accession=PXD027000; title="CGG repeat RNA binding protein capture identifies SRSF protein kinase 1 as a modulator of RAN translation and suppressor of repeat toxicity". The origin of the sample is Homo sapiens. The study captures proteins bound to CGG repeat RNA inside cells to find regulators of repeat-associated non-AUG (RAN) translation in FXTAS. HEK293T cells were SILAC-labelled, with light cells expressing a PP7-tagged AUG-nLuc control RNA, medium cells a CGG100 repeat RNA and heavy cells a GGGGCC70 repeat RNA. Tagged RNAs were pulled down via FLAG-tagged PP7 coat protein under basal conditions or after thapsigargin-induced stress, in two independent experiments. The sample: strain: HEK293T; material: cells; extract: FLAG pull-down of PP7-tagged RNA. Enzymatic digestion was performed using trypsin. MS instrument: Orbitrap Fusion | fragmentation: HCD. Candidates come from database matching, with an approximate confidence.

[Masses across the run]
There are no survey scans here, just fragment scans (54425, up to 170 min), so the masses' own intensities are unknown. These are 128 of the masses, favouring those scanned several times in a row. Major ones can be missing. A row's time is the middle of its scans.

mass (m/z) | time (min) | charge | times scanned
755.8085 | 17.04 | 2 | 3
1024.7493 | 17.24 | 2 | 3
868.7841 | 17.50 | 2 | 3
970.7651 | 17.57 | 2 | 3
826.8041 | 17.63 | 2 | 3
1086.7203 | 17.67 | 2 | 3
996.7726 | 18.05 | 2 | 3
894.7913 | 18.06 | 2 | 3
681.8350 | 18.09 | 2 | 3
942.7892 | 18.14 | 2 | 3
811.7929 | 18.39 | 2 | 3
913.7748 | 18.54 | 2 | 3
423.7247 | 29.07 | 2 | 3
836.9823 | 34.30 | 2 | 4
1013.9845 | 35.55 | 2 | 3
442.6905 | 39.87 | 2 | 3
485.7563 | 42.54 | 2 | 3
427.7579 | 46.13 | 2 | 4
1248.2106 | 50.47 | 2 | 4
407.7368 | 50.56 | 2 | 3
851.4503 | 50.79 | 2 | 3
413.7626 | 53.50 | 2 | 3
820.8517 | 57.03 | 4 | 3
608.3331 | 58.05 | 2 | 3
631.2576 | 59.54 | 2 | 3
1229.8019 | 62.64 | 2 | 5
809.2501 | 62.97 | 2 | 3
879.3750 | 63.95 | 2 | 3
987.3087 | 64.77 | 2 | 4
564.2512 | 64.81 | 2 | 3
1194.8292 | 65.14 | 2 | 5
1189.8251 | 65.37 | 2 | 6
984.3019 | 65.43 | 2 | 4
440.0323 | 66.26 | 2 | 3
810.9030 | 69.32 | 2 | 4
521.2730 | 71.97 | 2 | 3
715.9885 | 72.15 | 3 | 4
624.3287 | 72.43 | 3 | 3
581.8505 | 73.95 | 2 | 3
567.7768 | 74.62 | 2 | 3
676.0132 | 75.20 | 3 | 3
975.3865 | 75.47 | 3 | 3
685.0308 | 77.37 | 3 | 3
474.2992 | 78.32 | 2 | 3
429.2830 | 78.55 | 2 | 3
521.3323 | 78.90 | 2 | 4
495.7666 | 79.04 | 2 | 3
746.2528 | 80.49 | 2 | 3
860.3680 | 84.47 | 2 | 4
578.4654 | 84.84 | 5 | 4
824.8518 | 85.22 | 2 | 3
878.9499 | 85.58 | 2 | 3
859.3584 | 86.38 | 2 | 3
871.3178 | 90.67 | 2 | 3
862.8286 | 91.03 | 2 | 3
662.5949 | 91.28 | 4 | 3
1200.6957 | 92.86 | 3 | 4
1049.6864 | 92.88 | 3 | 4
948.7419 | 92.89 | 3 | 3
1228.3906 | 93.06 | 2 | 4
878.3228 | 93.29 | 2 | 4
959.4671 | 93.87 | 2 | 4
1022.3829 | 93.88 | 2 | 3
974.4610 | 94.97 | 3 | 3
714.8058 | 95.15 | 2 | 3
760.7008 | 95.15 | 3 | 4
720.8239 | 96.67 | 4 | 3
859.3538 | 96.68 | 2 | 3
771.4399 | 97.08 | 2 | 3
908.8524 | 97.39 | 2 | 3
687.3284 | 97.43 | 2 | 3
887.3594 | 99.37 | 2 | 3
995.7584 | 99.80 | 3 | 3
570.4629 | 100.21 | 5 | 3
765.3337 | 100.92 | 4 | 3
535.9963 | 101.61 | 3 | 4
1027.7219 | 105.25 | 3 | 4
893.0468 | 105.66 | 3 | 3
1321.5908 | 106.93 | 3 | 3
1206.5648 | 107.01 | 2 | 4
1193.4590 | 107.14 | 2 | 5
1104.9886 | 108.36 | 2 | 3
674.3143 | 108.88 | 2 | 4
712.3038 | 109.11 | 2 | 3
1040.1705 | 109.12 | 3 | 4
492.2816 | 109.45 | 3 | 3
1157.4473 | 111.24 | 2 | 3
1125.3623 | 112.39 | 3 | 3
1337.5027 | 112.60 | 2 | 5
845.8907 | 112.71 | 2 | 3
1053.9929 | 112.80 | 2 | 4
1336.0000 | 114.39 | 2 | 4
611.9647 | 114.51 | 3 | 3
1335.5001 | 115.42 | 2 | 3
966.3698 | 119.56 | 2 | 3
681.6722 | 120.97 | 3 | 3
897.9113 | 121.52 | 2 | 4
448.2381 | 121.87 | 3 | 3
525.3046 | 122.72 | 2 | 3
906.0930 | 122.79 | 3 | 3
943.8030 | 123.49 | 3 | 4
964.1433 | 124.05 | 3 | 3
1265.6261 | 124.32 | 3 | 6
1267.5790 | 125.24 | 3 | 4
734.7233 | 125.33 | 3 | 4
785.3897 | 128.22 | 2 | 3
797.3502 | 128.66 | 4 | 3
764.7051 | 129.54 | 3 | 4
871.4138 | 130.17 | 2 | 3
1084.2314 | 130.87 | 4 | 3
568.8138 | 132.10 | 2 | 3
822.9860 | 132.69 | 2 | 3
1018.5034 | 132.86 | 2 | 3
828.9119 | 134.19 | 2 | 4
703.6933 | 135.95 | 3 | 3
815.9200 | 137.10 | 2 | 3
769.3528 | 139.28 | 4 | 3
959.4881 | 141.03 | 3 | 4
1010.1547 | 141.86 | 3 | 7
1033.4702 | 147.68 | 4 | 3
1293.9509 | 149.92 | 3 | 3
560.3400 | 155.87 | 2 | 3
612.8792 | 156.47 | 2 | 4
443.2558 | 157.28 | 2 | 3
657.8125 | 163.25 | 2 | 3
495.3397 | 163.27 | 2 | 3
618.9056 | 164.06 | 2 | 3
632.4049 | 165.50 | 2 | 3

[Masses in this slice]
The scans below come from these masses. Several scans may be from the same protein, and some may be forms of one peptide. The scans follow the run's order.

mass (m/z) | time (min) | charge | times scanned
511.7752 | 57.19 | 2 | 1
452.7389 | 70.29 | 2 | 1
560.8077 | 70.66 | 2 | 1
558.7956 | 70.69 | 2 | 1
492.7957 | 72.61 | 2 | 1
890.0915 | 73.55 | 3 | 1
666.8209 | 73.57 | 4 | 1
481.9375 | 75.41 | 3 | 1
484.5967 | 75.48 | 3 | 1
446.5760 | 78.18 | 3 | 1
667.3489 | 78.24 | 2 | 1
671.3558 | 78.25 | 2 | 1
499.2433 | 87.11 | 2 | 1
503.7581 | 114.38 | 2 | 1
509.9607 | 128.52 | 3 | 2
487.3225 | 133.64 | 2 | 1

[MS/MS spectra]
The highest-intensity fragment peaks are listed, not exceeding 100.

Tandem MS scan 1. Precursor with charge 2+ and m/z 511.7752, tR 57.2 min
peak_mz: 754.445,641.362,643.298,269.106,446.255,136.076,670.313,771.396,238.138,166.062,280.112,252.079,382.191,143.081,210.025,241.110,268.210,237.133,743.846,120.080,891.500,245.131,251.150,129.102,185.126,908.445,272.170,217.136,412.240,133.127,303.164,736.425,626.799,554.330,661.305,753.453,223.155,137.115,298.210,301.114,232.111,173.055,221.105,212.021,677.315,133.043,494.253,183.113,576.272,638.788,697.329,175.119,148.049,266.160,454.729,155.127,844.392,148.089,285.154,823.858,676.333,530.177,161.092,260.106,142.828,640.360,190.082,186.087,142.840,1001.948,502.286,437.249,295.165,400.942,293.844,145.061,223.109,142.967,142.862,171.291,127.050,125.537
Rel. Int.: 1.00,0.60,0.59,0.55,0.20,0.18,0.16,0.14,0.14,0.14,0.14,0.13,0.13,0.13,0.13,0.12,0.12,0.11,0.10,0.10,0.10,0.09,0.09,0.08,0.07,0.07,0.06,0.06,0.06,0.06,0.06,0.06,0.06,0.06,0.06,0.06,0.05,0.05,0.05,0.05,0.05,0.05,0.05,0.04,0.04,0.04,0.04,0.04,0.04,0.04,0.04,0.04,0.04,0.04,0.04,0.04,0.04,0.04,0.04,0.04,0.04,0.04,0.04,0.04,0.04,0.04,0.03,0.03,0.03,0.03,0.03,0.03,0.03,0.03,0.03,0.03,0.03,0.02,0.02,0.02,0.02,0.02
Peptide: MHLSQIQR(+10.01), high, 99%
Source protein: Eukaryotic translation initiation factor 3 subunit A (EIF3A, Q14152)
Assigned peaks: 185.126 y(1), 241.110 a(2), 269.106 b(2), 382.191 b(3), 437.249 y(7)-18^2, 446.255 y(7)^2, 554.330 y(4), 641.362 y(5), 736.425 y(6)-18, 754.445 y(6), 891.500 y(7)

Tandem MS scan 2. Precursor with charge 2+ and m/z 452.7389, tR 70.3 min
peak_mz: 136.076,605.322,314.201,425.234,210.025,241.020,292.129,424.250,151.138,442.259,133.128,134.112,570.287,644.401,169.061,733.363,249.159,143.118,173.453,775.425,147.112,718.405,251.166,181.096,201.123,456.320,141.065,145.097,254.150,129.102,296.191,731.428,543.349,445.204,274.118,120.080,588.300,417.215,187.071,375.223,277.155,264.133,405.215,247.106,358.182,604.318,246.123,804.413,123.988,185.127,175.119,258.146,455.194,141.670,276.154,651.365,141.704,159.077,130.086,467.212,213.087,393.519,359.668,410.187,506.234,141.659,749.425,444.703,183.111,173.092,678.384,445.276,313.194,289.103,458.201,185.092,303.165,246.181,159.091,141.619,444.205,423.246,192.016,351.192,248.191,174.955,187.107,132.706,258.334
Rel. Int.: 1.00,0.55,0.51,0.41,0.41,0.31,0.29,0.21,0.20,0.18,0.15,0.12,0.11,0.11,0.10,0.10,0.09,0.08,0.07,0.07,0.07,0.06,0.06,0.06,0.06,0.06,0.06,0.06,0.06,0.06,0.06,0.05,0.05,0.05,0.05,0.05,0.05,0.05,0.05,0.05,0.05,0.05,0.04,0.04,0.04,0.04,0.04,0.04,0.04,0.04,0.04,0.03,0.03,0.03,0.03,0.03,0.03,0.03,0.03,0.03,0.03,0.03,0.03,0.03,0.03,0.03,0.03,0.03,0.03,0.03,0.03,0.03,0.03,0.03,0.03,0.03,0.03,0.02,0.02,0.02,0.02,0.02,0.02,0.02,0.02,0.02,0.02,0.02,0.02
Peptide: EGLYQYK(+4.03), high, 99%
Source protein: Eukaryotic translation initiation factor 3 subunit A (EIF3A, Q14152)
Assigned peaks: 133.128 y(1)-18, 134.112 y(1)-17, 136.076 imm. Y, 151.138 y(1), 159.077 a(2), 169.061 b(2)-18, 187.071 b(2), 249.159 internal LY-28, 264.133 internal YQ-28, 277.155 internal LY, 292.129 internal YQ, 296.191 y(2)-18, 303.165 y(4)^2, 314.201 y(2), 351.192 y(5)-17^2, 405.215 internal LYQ, 424.250 y(3)-18, 425.234 y(3)-17, 442.259 y(3), 445.204 b(4)-18, 455.194 internal YQY, 588.300 y(4)-17, 605.322 y(4), 718.405 y(5), 775.425 y(6)

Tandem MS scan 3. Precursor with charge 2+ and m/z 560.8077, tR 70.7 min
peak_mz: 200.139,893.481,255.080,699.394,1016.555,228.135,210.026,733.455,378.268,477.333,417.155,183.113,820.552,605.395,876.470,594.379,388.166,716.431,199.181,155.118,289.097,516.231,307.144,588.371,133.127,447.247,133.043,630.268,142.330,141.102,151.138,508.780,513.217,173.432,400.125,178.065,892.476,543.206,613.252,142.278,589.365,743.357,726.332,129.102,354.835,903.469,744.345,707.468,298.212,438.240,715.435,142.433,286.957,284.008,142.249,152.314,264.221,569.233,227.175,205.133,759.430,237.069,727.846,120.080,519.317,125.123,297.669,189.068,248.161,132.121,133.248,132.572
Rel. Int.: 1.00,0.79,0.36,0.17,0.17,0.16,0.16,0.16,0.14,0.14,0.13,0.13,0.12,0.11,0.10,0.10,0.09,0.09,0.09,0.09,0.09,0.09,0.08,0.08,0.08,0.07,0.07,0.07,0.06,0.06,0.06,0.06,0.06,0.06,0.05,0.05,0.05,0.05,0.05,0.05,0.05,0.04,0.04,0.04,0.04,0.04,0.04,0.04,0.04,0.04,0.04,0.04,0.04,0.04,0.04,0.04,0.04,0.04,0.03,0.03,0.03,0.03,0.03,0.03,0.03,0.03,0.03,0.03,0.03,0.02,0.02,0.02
Peptide: NIC(+57.02)QQVNIK(+4.03), high, 99%
Source protein: Eukaryotic translation initiation factor 3 subunit A (EIF3A, Q14152)
Assigned peaks: 133.043 imm. C(cam), 133.127 y(1)-18, 151.138 y(1), 200.139 a(2), 228.135 b(2), 264.221 y(2), 289.097 internal C(+57.02)Q, 378.268 y(3), 388.166 b(3), 417.155 internal C(+57.02)QQ, 447.247 y(7)^2, 477.333 y(4), 516.231 b(4), 588.371 y(5)-17, 605.395 y(5), 716.431 y(6)-17, 726.332 b(6)-17, 733.455 y(6), 743.357 b(6), 876.470 y(7)-17, 893.481 y(7)

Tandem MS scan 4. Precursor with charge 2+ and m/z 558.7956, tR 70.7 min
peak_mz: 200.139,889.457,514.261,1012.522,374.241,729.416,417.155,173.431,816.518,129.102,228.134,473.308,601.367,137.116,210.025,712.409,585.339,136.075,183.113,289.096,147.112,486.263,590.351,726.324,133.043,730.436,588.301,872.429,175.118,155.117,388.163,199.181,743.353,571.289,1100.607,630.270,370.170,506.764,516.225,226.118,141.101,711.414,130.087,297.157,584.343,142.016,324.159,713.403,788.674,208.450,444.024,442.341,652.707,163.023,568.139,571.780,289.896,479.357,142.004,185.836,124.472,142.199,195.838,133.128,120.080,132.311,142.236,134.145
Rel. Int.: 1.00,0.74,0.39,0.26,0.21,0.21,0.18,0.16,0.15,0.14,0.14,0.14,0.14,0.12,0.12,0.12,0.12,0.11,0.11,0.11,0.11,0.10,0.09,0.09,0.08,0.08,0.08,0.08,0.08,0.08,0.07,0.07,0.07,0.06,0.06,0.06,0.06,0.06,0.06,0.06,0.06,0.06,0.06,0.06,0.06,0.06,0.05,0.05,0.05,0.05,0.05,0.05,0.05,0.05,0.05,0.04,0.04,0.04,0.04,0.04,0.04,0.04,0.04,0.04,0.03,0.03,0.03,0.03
Relative to scan 3, the neutral mass is about 4.02 Da lighter. Recurring here: scan 3's b(2), b(3), b(4) and b(6). Moved by the same mass: that scan's y(1) to 147.112, y(3) to 374.241, y(4) to 473.308, y(5) to 601.367, y(6) to 729.416.
Peptide: NIC(+57.02)QQVNIK, high, 99%
Source protein: Eukaryotic translation initiation factor 3 subunit A (EIF3A, Q14152)
Assigned peaks: 129.102 y(1)-18, 130.087 y(1)-17, 133.043 imm. C(cam), 147.112 y(1), 200.139 a(2), 228.134 b(2), 289.096 internal C(+57.02)Q, 374.241 y(3), 388.163 b(3), 417.155 internal C(+57.02)QQ, 473.308 y(4), 516.225 b(4), 584.343 y(5)-17, 601.367 y(5), 712.409 y(6)-17, 726.324 b(6)-17, 729.416 y(6), 743.353 b(6), 872.429 y(7)-17, 889.457 y(7)

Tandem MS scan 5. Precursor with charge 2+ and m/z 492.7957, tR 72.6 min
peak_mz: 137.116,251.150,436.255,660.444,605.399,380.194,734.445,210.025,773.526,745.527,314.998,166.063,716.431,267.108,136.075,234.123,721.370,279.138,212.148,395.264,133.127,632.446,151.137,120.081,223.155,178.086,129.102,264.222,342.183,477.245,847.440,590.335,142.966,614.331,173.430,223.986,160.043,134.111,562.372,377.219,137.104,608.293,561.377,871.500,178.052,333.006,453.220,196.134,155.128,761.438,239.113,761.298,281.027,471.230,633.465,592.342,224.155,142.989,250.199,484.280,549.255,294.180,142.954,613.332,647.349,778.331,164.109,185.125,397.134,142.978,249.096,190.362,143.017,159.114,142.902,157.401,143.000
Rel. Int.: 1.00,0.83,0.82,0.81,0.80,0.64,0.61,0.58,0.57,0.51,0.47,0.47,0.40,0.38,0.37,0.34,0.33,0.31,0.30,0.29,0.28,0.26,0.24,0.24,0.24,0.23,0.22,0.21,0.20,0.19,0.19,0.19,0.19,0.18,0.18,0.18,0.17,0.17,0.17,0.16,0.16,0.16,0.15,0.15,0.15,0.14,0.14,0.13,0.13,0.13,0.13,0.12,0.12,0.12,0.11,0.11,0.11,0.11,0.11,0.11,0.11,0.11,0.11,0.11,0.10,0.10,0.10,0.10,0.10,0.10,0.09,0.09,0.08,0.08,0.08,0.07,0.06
Peptide: IHEPIMLK(+4.03), high, 99%
Source protein: Eukaryotic translation initiation factor 3 subunit A (EIF3A, Q14152)
Assigned peaks: 133.127 y(1)-18, 134.111 y(1)-17, 151.137 y(1), 223.155 a(2), 251.150 b(2), 264.222 y(2), 342.183 internal PIM, 380.194 b(3), 395.264 y(3), 436.255 y(7)^2, 471.230 internal EPIM, 477.245 b(4), 484.280 precursor-17^2, 590.335 b(5), 605.399 y(5), 716.431 y(6)-18, 721.370 b(6), 734.445 y(6), 871.500 y(7)

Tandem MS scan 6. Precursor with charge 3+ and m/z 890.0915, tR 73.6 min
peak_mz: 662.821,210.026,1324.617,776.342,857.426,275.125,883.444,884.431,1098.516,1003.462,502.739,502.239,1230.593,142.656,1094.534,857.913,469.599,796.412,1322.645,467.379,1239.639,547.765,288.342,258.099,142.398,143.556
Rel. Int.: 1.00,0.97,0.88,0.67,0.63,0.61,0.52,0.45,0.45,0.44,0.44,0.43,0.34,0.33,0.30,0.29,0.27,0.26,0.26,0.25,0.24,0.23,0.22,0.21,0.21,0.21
Peptide: HHNQSTAINLNNPESQSMHLETR(+10.01), fairly high, 90%
Source protein: Eukaryotic translation initiation factor 3 subunit A (EIF3A, Q14152)
Assigned peaks: 275.125 b(2), 502.239 b(9)^2, 502.739 b(9)^2 M+1, 662.821 y(11)^2, 776.342 b(7), 796.412 y(6), 883.444 y(7), 1003.462 b(9), 1098.516 y(9), 1230.593 b(11), 1324.617 y(11)

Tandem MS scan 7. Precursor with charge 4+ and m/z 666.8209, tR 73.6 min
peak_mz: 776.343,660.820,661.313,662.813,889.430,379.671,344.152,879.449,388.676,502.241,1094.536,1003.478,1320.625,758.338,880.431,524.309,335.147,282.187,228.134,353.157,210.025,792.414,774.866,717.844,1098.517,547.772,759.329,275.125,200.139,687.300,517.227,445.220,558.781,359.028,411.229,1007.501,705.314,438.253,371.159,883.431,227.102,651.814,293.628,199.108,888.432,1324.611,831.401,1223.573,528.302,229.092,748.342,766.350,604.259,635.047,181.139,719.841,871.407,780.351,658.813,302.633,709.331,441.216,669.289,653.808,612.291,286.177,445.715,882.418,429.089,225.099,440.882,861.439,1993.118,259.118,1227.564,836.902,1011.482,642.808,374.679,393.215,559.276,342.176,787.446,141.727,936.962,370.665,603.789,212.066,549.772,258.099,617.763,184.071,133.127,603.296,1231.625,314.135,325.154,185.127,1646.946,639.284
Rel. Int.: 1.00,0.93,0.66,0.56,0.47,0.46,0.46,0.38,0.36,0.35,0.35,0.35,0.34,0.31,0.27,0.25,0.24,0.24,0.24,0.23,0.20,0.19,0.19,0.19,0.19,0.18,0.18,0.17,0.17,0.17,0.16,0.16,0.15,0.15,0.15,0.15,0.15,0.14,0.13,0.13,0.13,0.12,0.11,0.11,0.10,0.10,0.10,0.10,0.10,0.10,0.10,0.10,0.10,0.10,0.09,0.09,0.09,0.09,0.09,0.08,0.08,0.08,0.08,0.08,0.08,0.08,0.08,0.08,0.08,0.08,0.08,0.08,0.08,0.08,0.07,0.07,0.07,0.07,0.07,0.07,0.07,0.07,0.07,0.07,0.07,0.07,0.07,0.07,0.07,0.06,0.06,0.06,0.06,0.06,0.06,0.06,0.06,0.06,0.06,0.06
Relative to scan 6, the neutral mass is about 4.00 Da lighter. The peaks in common include that scan's b(2), b(7), b(9) and b(9)^2. Moved by the same mass, divided by the ion's charge: scan 6's y(6) to 792.414, y(7) to 879.449, y(9) to 1094.536, y(11) to 1320.625, y(11)^2 to 660.820.
Peptide: HHNQSTAINLNNPESQSMHLETR(+6.02), high, 99%
Source protein: Eukaryotic translation initiation factor 3 subunit A (EIF3A, Q14152)
Assigned peaks: 181.139 y(1), 185.127 internal AI, 199.108 internal PE-28, 200.139 internal IN-28, 227.102 internal PE, 228.134 internal IN, 229.092 internal NN, 259.118 b(4)^2, 275.125 b(2), 282.187 y(2), 286.177 internal TAI, 293.628 b(5)-18^2, 302.633 b(5)^2, 314.135 internal PES, 342.176 internal NLN, 344.152 b(6)-18^2, 353.157 b(6)^2, 371.159 b(3)-18, 379.671 b(7)-18^2, 388.676 b(7)^2, 393.215 y(3)-18, 411.229 y(3), 440.882 y(11)^3, 441.216 y(11)^3 M+1, 445.220 b(8)^2, 502.241 b(9)^2, 517.227 b(4), 524.309 y(4), 547.772 y(9)^2, 549.772 b(10)-18^2, 558.781 b(10)^2, 603.296 y(10)-18^2, 603.789 y(10)-17^2, 604.259 b(5), 612.291 y(10)^2, 651.814 y(11)-18^2, 660.820 y(11)^2, 687.300 b(6)-18, 705.314 b(6), 709.331 y(12)-17^2, 717.844 y(12)^2, 758.338 b(7)-18, 759.329 b(7)-17, 766.350 y(13)-17^2, 774.866 y(13)^2, 776.343 b(7), 792.414 y(6), 831.401 y(14)^2, 861.439 y(7)-18, 871.407 b(8)-18, 879.449 y(7), 888.432 y(15)^2, 889.430 b(8), 1003.478 b(9), 1007.501 y(8), 1094.536 y(9), 1223.573 y(10), 1320.625 y(11)

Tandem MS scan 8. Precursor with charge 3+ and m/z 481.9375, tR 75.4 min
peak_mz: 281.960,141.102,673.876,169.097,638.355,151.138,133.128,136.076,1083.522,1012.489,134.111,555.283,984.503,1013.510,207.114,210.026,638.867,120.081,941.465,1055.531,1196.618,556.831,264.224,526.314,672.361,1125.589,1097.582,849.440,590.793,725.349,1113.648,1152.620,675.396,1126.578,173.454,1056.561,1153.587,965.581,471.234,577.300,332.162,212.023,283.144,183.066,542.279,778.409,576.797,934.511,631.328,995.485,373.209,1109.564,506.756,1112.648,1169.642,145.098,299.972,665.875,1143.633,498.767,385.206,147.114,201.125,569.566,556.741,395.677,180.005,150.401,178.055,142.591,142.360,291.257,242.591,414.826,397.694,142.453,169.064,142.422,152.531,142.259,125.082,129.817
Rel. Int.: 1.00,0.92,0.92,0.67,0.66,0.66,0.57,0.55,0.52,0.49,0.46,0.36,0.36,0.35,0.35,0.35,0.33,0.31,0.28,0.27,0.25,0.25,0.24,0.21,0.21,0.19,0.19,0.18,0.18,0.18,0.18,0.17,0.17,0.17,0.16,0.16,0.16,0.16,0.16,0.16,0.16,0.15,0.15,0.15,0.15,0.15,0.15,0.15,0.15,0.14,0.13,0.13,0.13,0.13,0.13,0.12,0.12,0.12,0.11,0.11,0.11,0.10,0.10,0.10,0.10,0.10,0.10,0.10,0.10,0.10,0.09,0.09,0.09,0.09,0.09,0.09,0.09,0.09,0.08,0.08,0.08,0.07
Peptide: PAYFQR(+6.02)PENALK(+4.03), high, 99%
Source protein: Eukaryotic translation initiation factor 3 subunit A (EIF3A, Q14152)
Assigned peaks: 120.081 imm. F, 133.128 y(1)-18, 134.111 y(1)-17, 136.076 imm. Y, 141.102 a(2), 151.138 y(1), 169.097 b(2), 264.224 y(2), 332.162 b(3), 385.206 b(6)^2, 555.283 b(9)^2, 556.831 y(9)^2, 590.793 b(10)^2, 638.355 y(10)^2, 673.876 y(11)^2, 675.396 y(6), 849.440 b(7)-17, 965.581 y(8), 995.485 b(8), 1109.564 b(9), 1112.648 y(9), 1113.648 y(9) M+1

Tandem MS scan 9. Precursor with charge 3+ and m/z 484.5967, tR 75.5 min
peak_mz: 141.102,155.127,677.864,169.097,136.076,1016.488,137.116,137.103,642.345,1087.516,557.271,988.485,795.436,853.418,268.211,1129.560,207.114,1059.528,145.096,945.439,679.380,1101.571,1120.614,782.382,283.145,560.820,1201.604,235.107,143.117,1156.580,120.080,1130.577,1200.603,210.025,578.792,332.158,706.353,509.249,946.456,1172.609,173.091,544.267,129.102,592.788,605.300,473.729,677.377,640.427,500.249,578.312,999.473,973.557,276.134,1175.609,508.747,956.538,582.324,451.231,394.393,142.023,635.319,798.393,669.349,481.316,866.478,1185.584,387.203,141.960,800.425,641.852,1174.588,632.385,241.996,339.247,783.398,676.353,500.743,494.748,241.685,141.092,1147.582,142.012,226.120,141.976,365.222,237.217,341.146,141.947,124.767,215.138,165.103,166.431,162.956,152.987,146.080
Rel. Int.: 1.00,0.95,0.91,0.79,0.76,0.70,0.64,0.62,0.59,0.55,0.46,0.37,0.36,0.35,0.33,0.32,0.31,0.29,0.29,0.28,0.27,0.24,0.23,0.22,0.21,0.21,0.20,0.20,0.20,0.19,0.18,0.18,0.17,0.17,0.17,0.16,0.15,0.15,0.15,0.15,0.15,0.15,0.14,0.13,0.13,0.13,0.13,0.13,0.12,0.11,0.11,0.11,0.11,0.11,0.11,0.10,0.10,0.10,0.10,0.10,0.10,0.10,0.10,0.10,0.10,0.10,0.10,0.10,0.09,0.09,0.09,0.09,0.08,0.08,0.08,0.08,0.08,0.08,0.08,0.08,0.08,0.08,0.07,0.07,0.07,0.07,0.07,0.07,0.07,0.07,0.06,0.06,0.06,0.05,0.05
Against scan 8, this peptide measures about 7.98 Da heavier. Recurring here: scan 8's b(2) and b(3). Shifted by that mass, divided by the ion's charge: that scan's y(8) to 973.557, y(9) to 1120.614, y(9)^2 to 560.820, y(10)^2 to 642.345, y(11)^2 to 677.864.
Peptide: PAYFQR(+10.01)PENALK(+8.01), high, 99%
Source protein: Eukaryotic translation initiation factor 3 subunit A (EIF3A, Q14152)
Assigned peaks: 120.080 imm. F, 136.076 imm. Y, 137.116 y(1)-18, 141.102 a(2), 155.127 y(1), 169.097 b(2), 207.114 internal AY-28, 235.107 internal AY, 268.211 y(2), 276.134 internal FQ, 332.158 b(3), 339.247 y(3), 341.146 internal PEN, 387.203 b(6)^2, 500.249 b(8)^2, 557.271 b(9)^2, 560.820 y(9)^2, 592.788 b(10)^2, 642.345 y(10)^2, 669.349 y(11)-17^2, 677.864 y(11)^2, 679.380 y(6), 853.418 b(7)-17, 973.557 y(8), 1120.614 y(9)

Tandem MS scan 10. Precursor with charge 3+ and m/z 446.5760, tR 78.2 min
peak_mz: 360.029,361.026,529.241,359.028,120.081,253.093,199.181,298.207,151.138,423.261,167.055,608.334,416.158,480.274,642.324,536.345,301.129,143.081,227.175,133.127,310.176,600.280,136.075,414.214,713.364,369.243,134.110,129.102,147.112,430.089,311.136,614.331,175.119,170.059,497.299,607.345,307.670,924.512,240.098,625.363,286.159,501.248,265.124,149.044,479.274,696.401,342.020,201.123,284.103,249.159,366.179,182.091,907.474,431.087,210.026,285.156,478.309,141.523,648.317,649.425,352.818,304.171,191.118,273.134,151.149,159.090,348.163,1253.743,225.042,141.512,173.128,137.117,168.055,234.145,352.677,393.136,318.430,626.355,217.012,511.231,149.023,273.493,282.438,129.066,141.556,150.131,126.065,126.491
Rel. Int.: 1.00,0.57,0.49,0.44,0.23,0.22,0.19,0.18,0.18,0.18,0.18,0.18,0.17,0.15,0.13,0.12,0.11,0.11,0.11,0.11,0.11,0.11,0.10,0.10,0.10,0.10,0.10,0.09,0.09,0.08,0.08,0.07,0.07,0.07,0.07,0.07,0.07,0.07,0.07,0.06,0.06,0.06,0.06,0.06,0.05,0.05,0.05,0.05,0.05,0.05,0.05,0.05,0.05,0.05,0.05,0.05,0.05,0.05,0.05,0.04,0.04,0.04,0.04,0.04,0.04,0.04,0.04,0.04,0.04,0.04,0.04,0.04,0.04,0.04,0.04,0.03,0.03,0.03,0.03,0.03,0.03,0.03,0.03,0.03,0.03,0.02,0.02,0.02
Peptide: LYHDIAQQAFK(+4.03), high, 99%
Source protein: Eukaryotic translation initiation factor 3 subunit A (EIF3A, Q14152)
Assigned peaks: 120.081 imm. F, 133.127 y(1)-18, 134.110 y(1)-17, 136.075 imm. Y, 151.138 y(1), 249.159 y(4)^2, 265.124 b(4)^2, 298.207 y(2), 366.179 internal HDI, 369.243 y(3), 414.214 b(3), 416.158 internal YHD, 480.274 y(4)-17, 497.299 y(4), 501.248 a(4), 511.231 b(4)-18, 529.241 b(4), 608.334 y(5)-17, 614.331 a(5), 625.363 y(5), 642.324 b(5), 696.401 y(6), 713.364 b(6), 907.474 y(8)-17, 924.512 y(8)

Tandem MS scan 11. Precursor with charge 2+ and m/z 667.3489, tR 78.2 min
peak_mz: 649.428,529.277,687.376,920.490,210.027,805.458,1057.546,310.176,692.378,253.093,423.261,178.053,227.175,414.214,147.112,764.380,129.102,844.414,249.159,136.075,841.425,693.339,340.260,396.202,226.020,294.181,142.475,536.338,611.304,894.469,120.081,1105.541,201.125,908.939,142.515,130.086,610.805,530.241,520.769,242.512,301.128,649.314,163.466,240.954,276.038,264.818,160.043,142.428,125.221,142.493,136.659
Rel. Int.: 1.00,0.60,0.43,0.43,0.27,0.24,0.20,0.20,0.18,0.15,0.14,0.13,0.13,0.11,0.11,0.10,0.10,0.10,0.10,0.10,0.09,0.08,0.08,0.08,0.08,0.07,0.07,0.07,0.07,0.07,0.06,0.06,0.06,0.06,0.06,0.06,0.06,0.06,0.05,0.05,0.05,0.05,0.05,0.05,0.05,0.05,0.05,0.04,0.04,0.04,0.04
Relative to scan 10, the neutral mass is about 4.02 Da lighter. Recurring here: that scan's b(3). Moved by the same mass: that scan's y(1) to 147.112, y(2) to 294.181, y(6) to 692.378, y(8) to 920.490.
Peptide: LYHDIAQQAFK, high, 99%
Source protein: Eukaryotic translation initiation factor 3 subunit A (EIF3A, Q14152)
Assigned peaks: 120.081 imm. F, 129.102 y(1)-18, 130.086 y(1)-17, 136.075 imm. Y, 147.112 y(1), 249.159 a(2), 294.181 y(2), 396.202 b(3)-18, 414.214 b(3), 520.769 b(9)^2, 529.277 y(9)^2, 610.805 y(10)^2, 611.304 y(10)^2 M+1, 692.378 y(6), 805.458 y(7), 841.425 b(7), 920.490 y(8), 1057.546 y(9)

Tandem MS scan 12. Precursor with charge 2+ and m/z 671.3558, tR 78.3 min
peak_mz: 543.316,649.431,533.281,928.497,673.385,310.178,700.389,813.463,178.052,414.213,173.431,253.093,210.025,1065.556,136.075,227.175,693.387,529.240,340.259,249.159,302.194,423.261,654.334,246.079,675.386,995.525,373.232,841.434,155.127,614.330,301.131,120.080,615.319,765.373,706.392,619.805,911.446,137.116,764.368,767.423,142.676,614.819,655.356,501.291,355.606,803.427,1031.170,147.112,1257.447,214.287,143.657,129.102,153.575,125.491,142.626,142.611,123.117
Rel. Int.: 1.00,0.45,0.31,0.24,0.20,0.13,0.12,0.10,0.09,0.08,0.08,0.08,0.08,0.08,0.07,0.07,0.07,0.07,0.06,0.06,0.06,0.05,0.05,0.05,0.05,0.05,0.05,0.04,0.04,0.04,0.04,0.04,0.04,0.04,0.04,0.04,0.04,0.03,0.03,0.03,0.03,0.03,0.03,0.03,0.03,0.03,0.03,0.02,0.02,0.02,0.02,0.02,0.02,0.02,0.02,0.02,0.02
Relative to scan 11, the neutral mass is about 8.01 Da heavier. Recurring here: scan 11's b(3). Shifted by that mass: that scan's y(1) to 155.127, y(2) to 302.194, y(6) to 700.389, y(7) to 813.463, y(8) to 928.497.
Peptide: LYHDIAQQAFK(+8.01), high, 99%
Source protein: Eukaryotic translation initiation factor 3 subunit A (EIF3A, Q14152)
Assigned peaks: 120.080 imm. F, 136.075 imm. Y, 137.116 y(1)-18, 155.127 y(1), 249.159 a(2), 302.194 y(2), 373.232 y(3), 414.213 b(3), 501.291 y(4), 529.240 b(4), 533.281 y(9)^2, 614.819 y(10)^2, 615.319 y(10)^2 M+1, 700.389 y(6), 813.463 y(7), 928.497 y(8), 1065.556 y(9)

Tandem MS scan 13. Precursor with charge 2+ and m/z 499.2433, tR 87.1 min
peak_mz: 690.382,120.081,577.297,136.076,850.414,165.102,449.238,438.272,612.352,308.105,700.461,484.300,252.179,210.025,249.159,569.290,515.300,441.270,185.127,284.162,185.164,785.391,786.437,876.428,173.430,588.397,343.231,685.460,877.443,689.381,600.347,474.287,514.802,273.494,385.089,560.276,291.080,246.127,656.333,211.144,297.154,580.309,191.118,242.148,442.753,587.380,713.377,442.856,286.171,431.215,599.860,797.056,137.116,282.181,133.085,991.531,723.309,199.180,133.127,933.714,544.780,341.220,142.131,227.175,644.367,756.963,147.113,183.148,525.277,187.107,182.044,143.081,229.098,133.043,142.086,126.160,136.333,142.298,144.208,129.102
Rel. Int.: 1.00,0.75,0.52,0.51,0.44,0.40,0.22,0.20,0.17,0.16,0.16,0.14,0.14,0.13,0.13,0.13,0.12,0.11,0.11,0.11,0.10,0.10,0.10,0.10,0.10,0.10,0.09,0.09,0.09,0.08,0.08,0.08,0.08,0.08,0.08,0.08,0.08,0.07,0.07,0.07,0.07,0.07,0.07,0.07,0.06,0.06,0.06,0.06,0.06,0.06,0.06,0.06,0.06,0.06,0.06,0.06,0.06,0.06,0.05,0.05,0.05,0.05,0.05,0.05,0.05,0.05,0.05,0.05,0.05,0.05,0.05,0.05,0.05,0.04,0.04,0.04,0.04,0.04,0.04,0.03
Peptide: FC(+57.02)LQYTR(+10.01), high, 99%
Source protein: Eukaryotic translation initiation factor 3 subunit A (EIF3A, Q14152)
Assigned peaks: 120.081 imm. F, 133.043 imm. C(cam), 136.076 imm. Y, 185.127 y(1), 242.148 internal LQ, 286.171 y(2), 308.105 b(2), 449.238 y(3), 560.276 y(4)-17, 577.297 y(4), 690.382 y(5), 850.414 y(6)

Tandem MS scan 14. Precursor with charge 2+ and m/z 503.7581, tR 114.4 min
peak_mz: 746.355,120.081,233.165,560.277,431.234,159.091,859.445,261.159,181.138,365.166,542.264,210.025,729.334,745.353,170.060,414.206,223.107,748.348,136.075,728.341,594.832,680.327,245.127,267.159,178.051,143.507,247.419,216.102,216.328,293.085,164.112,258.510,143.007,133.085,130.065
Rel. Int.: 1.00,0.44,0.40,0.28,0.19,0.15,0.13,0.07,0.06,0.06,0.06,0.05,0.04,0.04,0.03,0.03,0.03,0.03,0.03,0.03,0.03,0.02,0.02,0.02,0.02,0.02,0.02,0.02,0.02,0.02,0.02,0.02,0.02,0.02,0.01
Peptide: FLWESYR(+6.02), high, 99%
Source protein: Eukaryotic translation initiation factor 3 subunit A (EIF3A, Q14152)
Assigned peaks: 120.081 imm. F, 136.075 imm. Y, 159.091 imm. W, 164.112 y(1)-17, 181.138 y(1), 233.165 a(2), 261.159 b(2), 365.166 y(5)-17^2, 414.206 y(3)-17, 431.234 y(3), 542.264 y(4)-18, 560.277 y(4), 728.341 y(5)-18, 729.334 y(5)-17, 746.355 y(5), 859.445 y(6)

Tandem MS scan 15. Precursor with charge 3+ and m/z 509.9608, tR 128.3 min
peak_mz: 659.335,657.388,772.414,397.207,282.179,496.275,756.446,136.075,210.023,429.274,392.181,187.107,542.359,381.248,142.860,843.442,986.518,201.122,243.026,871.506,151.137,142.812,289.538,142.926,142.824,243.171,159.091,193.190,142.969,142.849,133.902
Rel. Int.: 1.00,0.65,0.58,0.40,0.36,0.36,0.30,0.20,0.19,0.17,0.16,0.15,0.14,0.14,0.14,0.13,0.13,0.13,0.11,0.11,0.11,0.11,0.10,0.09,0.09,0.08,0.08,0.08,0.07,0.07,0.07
Peptide: K(+4.03)QPALDVLYDVMK(+4.03), high, 99%
Source protein: Eukaryotic translation initiation factor 3 subunit A (EIF3A, Q14152)
Assigned peaks: 136.075 imm. Y, 151.137 y(1), 243.171 b(2)-18, 282.179 y(2), 381.248 y(3), 392.181 internal LYD, 397.207 internal PALD, 429.274 b(4), 496.275 y(4), 542.359 b(5), 657.388 b(6), 659.335 y(5), 756.446 b(7), 772.414 y(6), 871.506 y(7), 986.518 y(8)

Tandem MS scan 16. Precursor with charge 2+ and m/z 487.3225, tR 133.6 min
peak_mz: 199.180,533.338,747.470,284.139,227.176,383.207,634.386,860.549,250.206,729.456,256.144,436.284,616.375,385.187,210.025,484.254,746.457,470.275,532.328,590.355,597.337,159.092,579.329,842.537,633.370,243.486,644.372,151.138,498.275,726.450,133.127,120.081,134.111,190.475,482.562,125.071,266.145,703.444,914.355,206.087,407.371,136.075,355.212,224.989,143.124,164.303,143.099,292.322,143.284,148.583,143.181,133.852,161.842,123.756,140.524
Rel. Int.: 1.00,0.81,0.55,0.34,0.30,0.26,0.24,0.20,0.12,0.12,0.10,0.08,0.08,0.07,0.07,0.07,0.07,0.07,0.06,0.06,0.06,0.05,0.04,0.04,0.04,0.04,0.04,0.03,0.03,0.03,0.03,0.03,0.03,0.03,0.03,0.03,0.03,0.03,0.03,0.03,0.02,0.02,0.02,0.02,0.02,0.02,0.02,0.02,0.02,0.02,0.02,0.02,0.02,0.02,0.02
Peptide: LLLTPWVK(+4.03), high, 99%
Source protein: Eukaryotic translation initiation factor 3 subunit A (EIF3A, Q14152)
Assigned peaks: 133.127 y(1)-18, 134.111 y(1)-17, 151.138 y(1), 159.092 imm. W, 199.180 a(2), 227.176 b(2), 250.206 y(2), 256.144 internal PW-28, 284.139 internal PW, 383.207 internal PWV, 385.187 internal TPW, 436.284 y(3), 484.254 internal TPWV, 498.275 internal LTPW, 533.338 y(4), 616.375 y(5)-18, 634.386 y(5), 729.456 y(6)-18, 747.470 y(6), 842.537 y(7)-18, 860.549 y(7)

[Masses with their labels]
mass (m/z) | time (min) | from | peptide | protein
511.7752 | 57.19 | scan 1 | MHLSQIQR(+10.01) | EIF3A
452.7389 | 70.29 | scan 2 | EGLYQYK(+4.03) | EIF3A
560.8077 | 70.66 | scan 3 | NIC(+57.02)QQVNIK(+4.03) | EIF3A
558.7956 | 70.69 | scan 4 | NIC(+57.02)QQVNIK | EIF3A
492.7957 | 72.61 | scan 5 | IHEPIMLK(+4.03) | EIF3A
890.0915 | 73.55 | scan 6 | HHNQSTAINLNNPESQSMHLETR(+10.01) | EIF3A
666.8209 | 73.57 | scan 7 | HHNQSTAINLNNPESQSMHLETR(+6.02) | EIF3A
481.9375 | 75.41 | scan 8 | PAYFQR(+6.02)PENALK(+4.03) | EIF3A
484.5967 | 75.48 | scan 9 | PAYFQR(+10.01)PENALK(+8.01) | EIF3A
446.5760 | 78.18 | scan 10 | LYHDIAQQAFK(+4.03) | EIF3A
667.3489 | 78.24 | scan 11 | LYHDIAQQAFK | EIF3A
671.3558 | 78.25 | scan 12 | LYHDIAQQAFK(+8.01) | EIF3A
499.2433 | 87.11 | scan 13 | FC(+57.02)LQYTR(+10.01) | EIF3A
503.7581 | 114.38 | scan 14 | FLWESYR(+6.02) | EIF3A
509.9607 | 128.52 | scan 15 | K(+4.03)QPALDVLYDVMK(+4.03) | EIF3A
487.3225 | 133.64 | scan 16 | LLLTPWVK(+4.03) | EIF3A

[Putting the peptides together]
- Scans 1, 2, 3, 4, 5, 6, 7, 8, 9, 10, 11, 12, 13, 14, 15 and 16: 11 peptides of Eukaryotic translation initiation factor 3 subunit A (EIF3A, Q14152). These scans cover residues 2-13, 24-36, 46-53, 69-84, 144-158, 173-190 and 203-233 of its 1382 residues.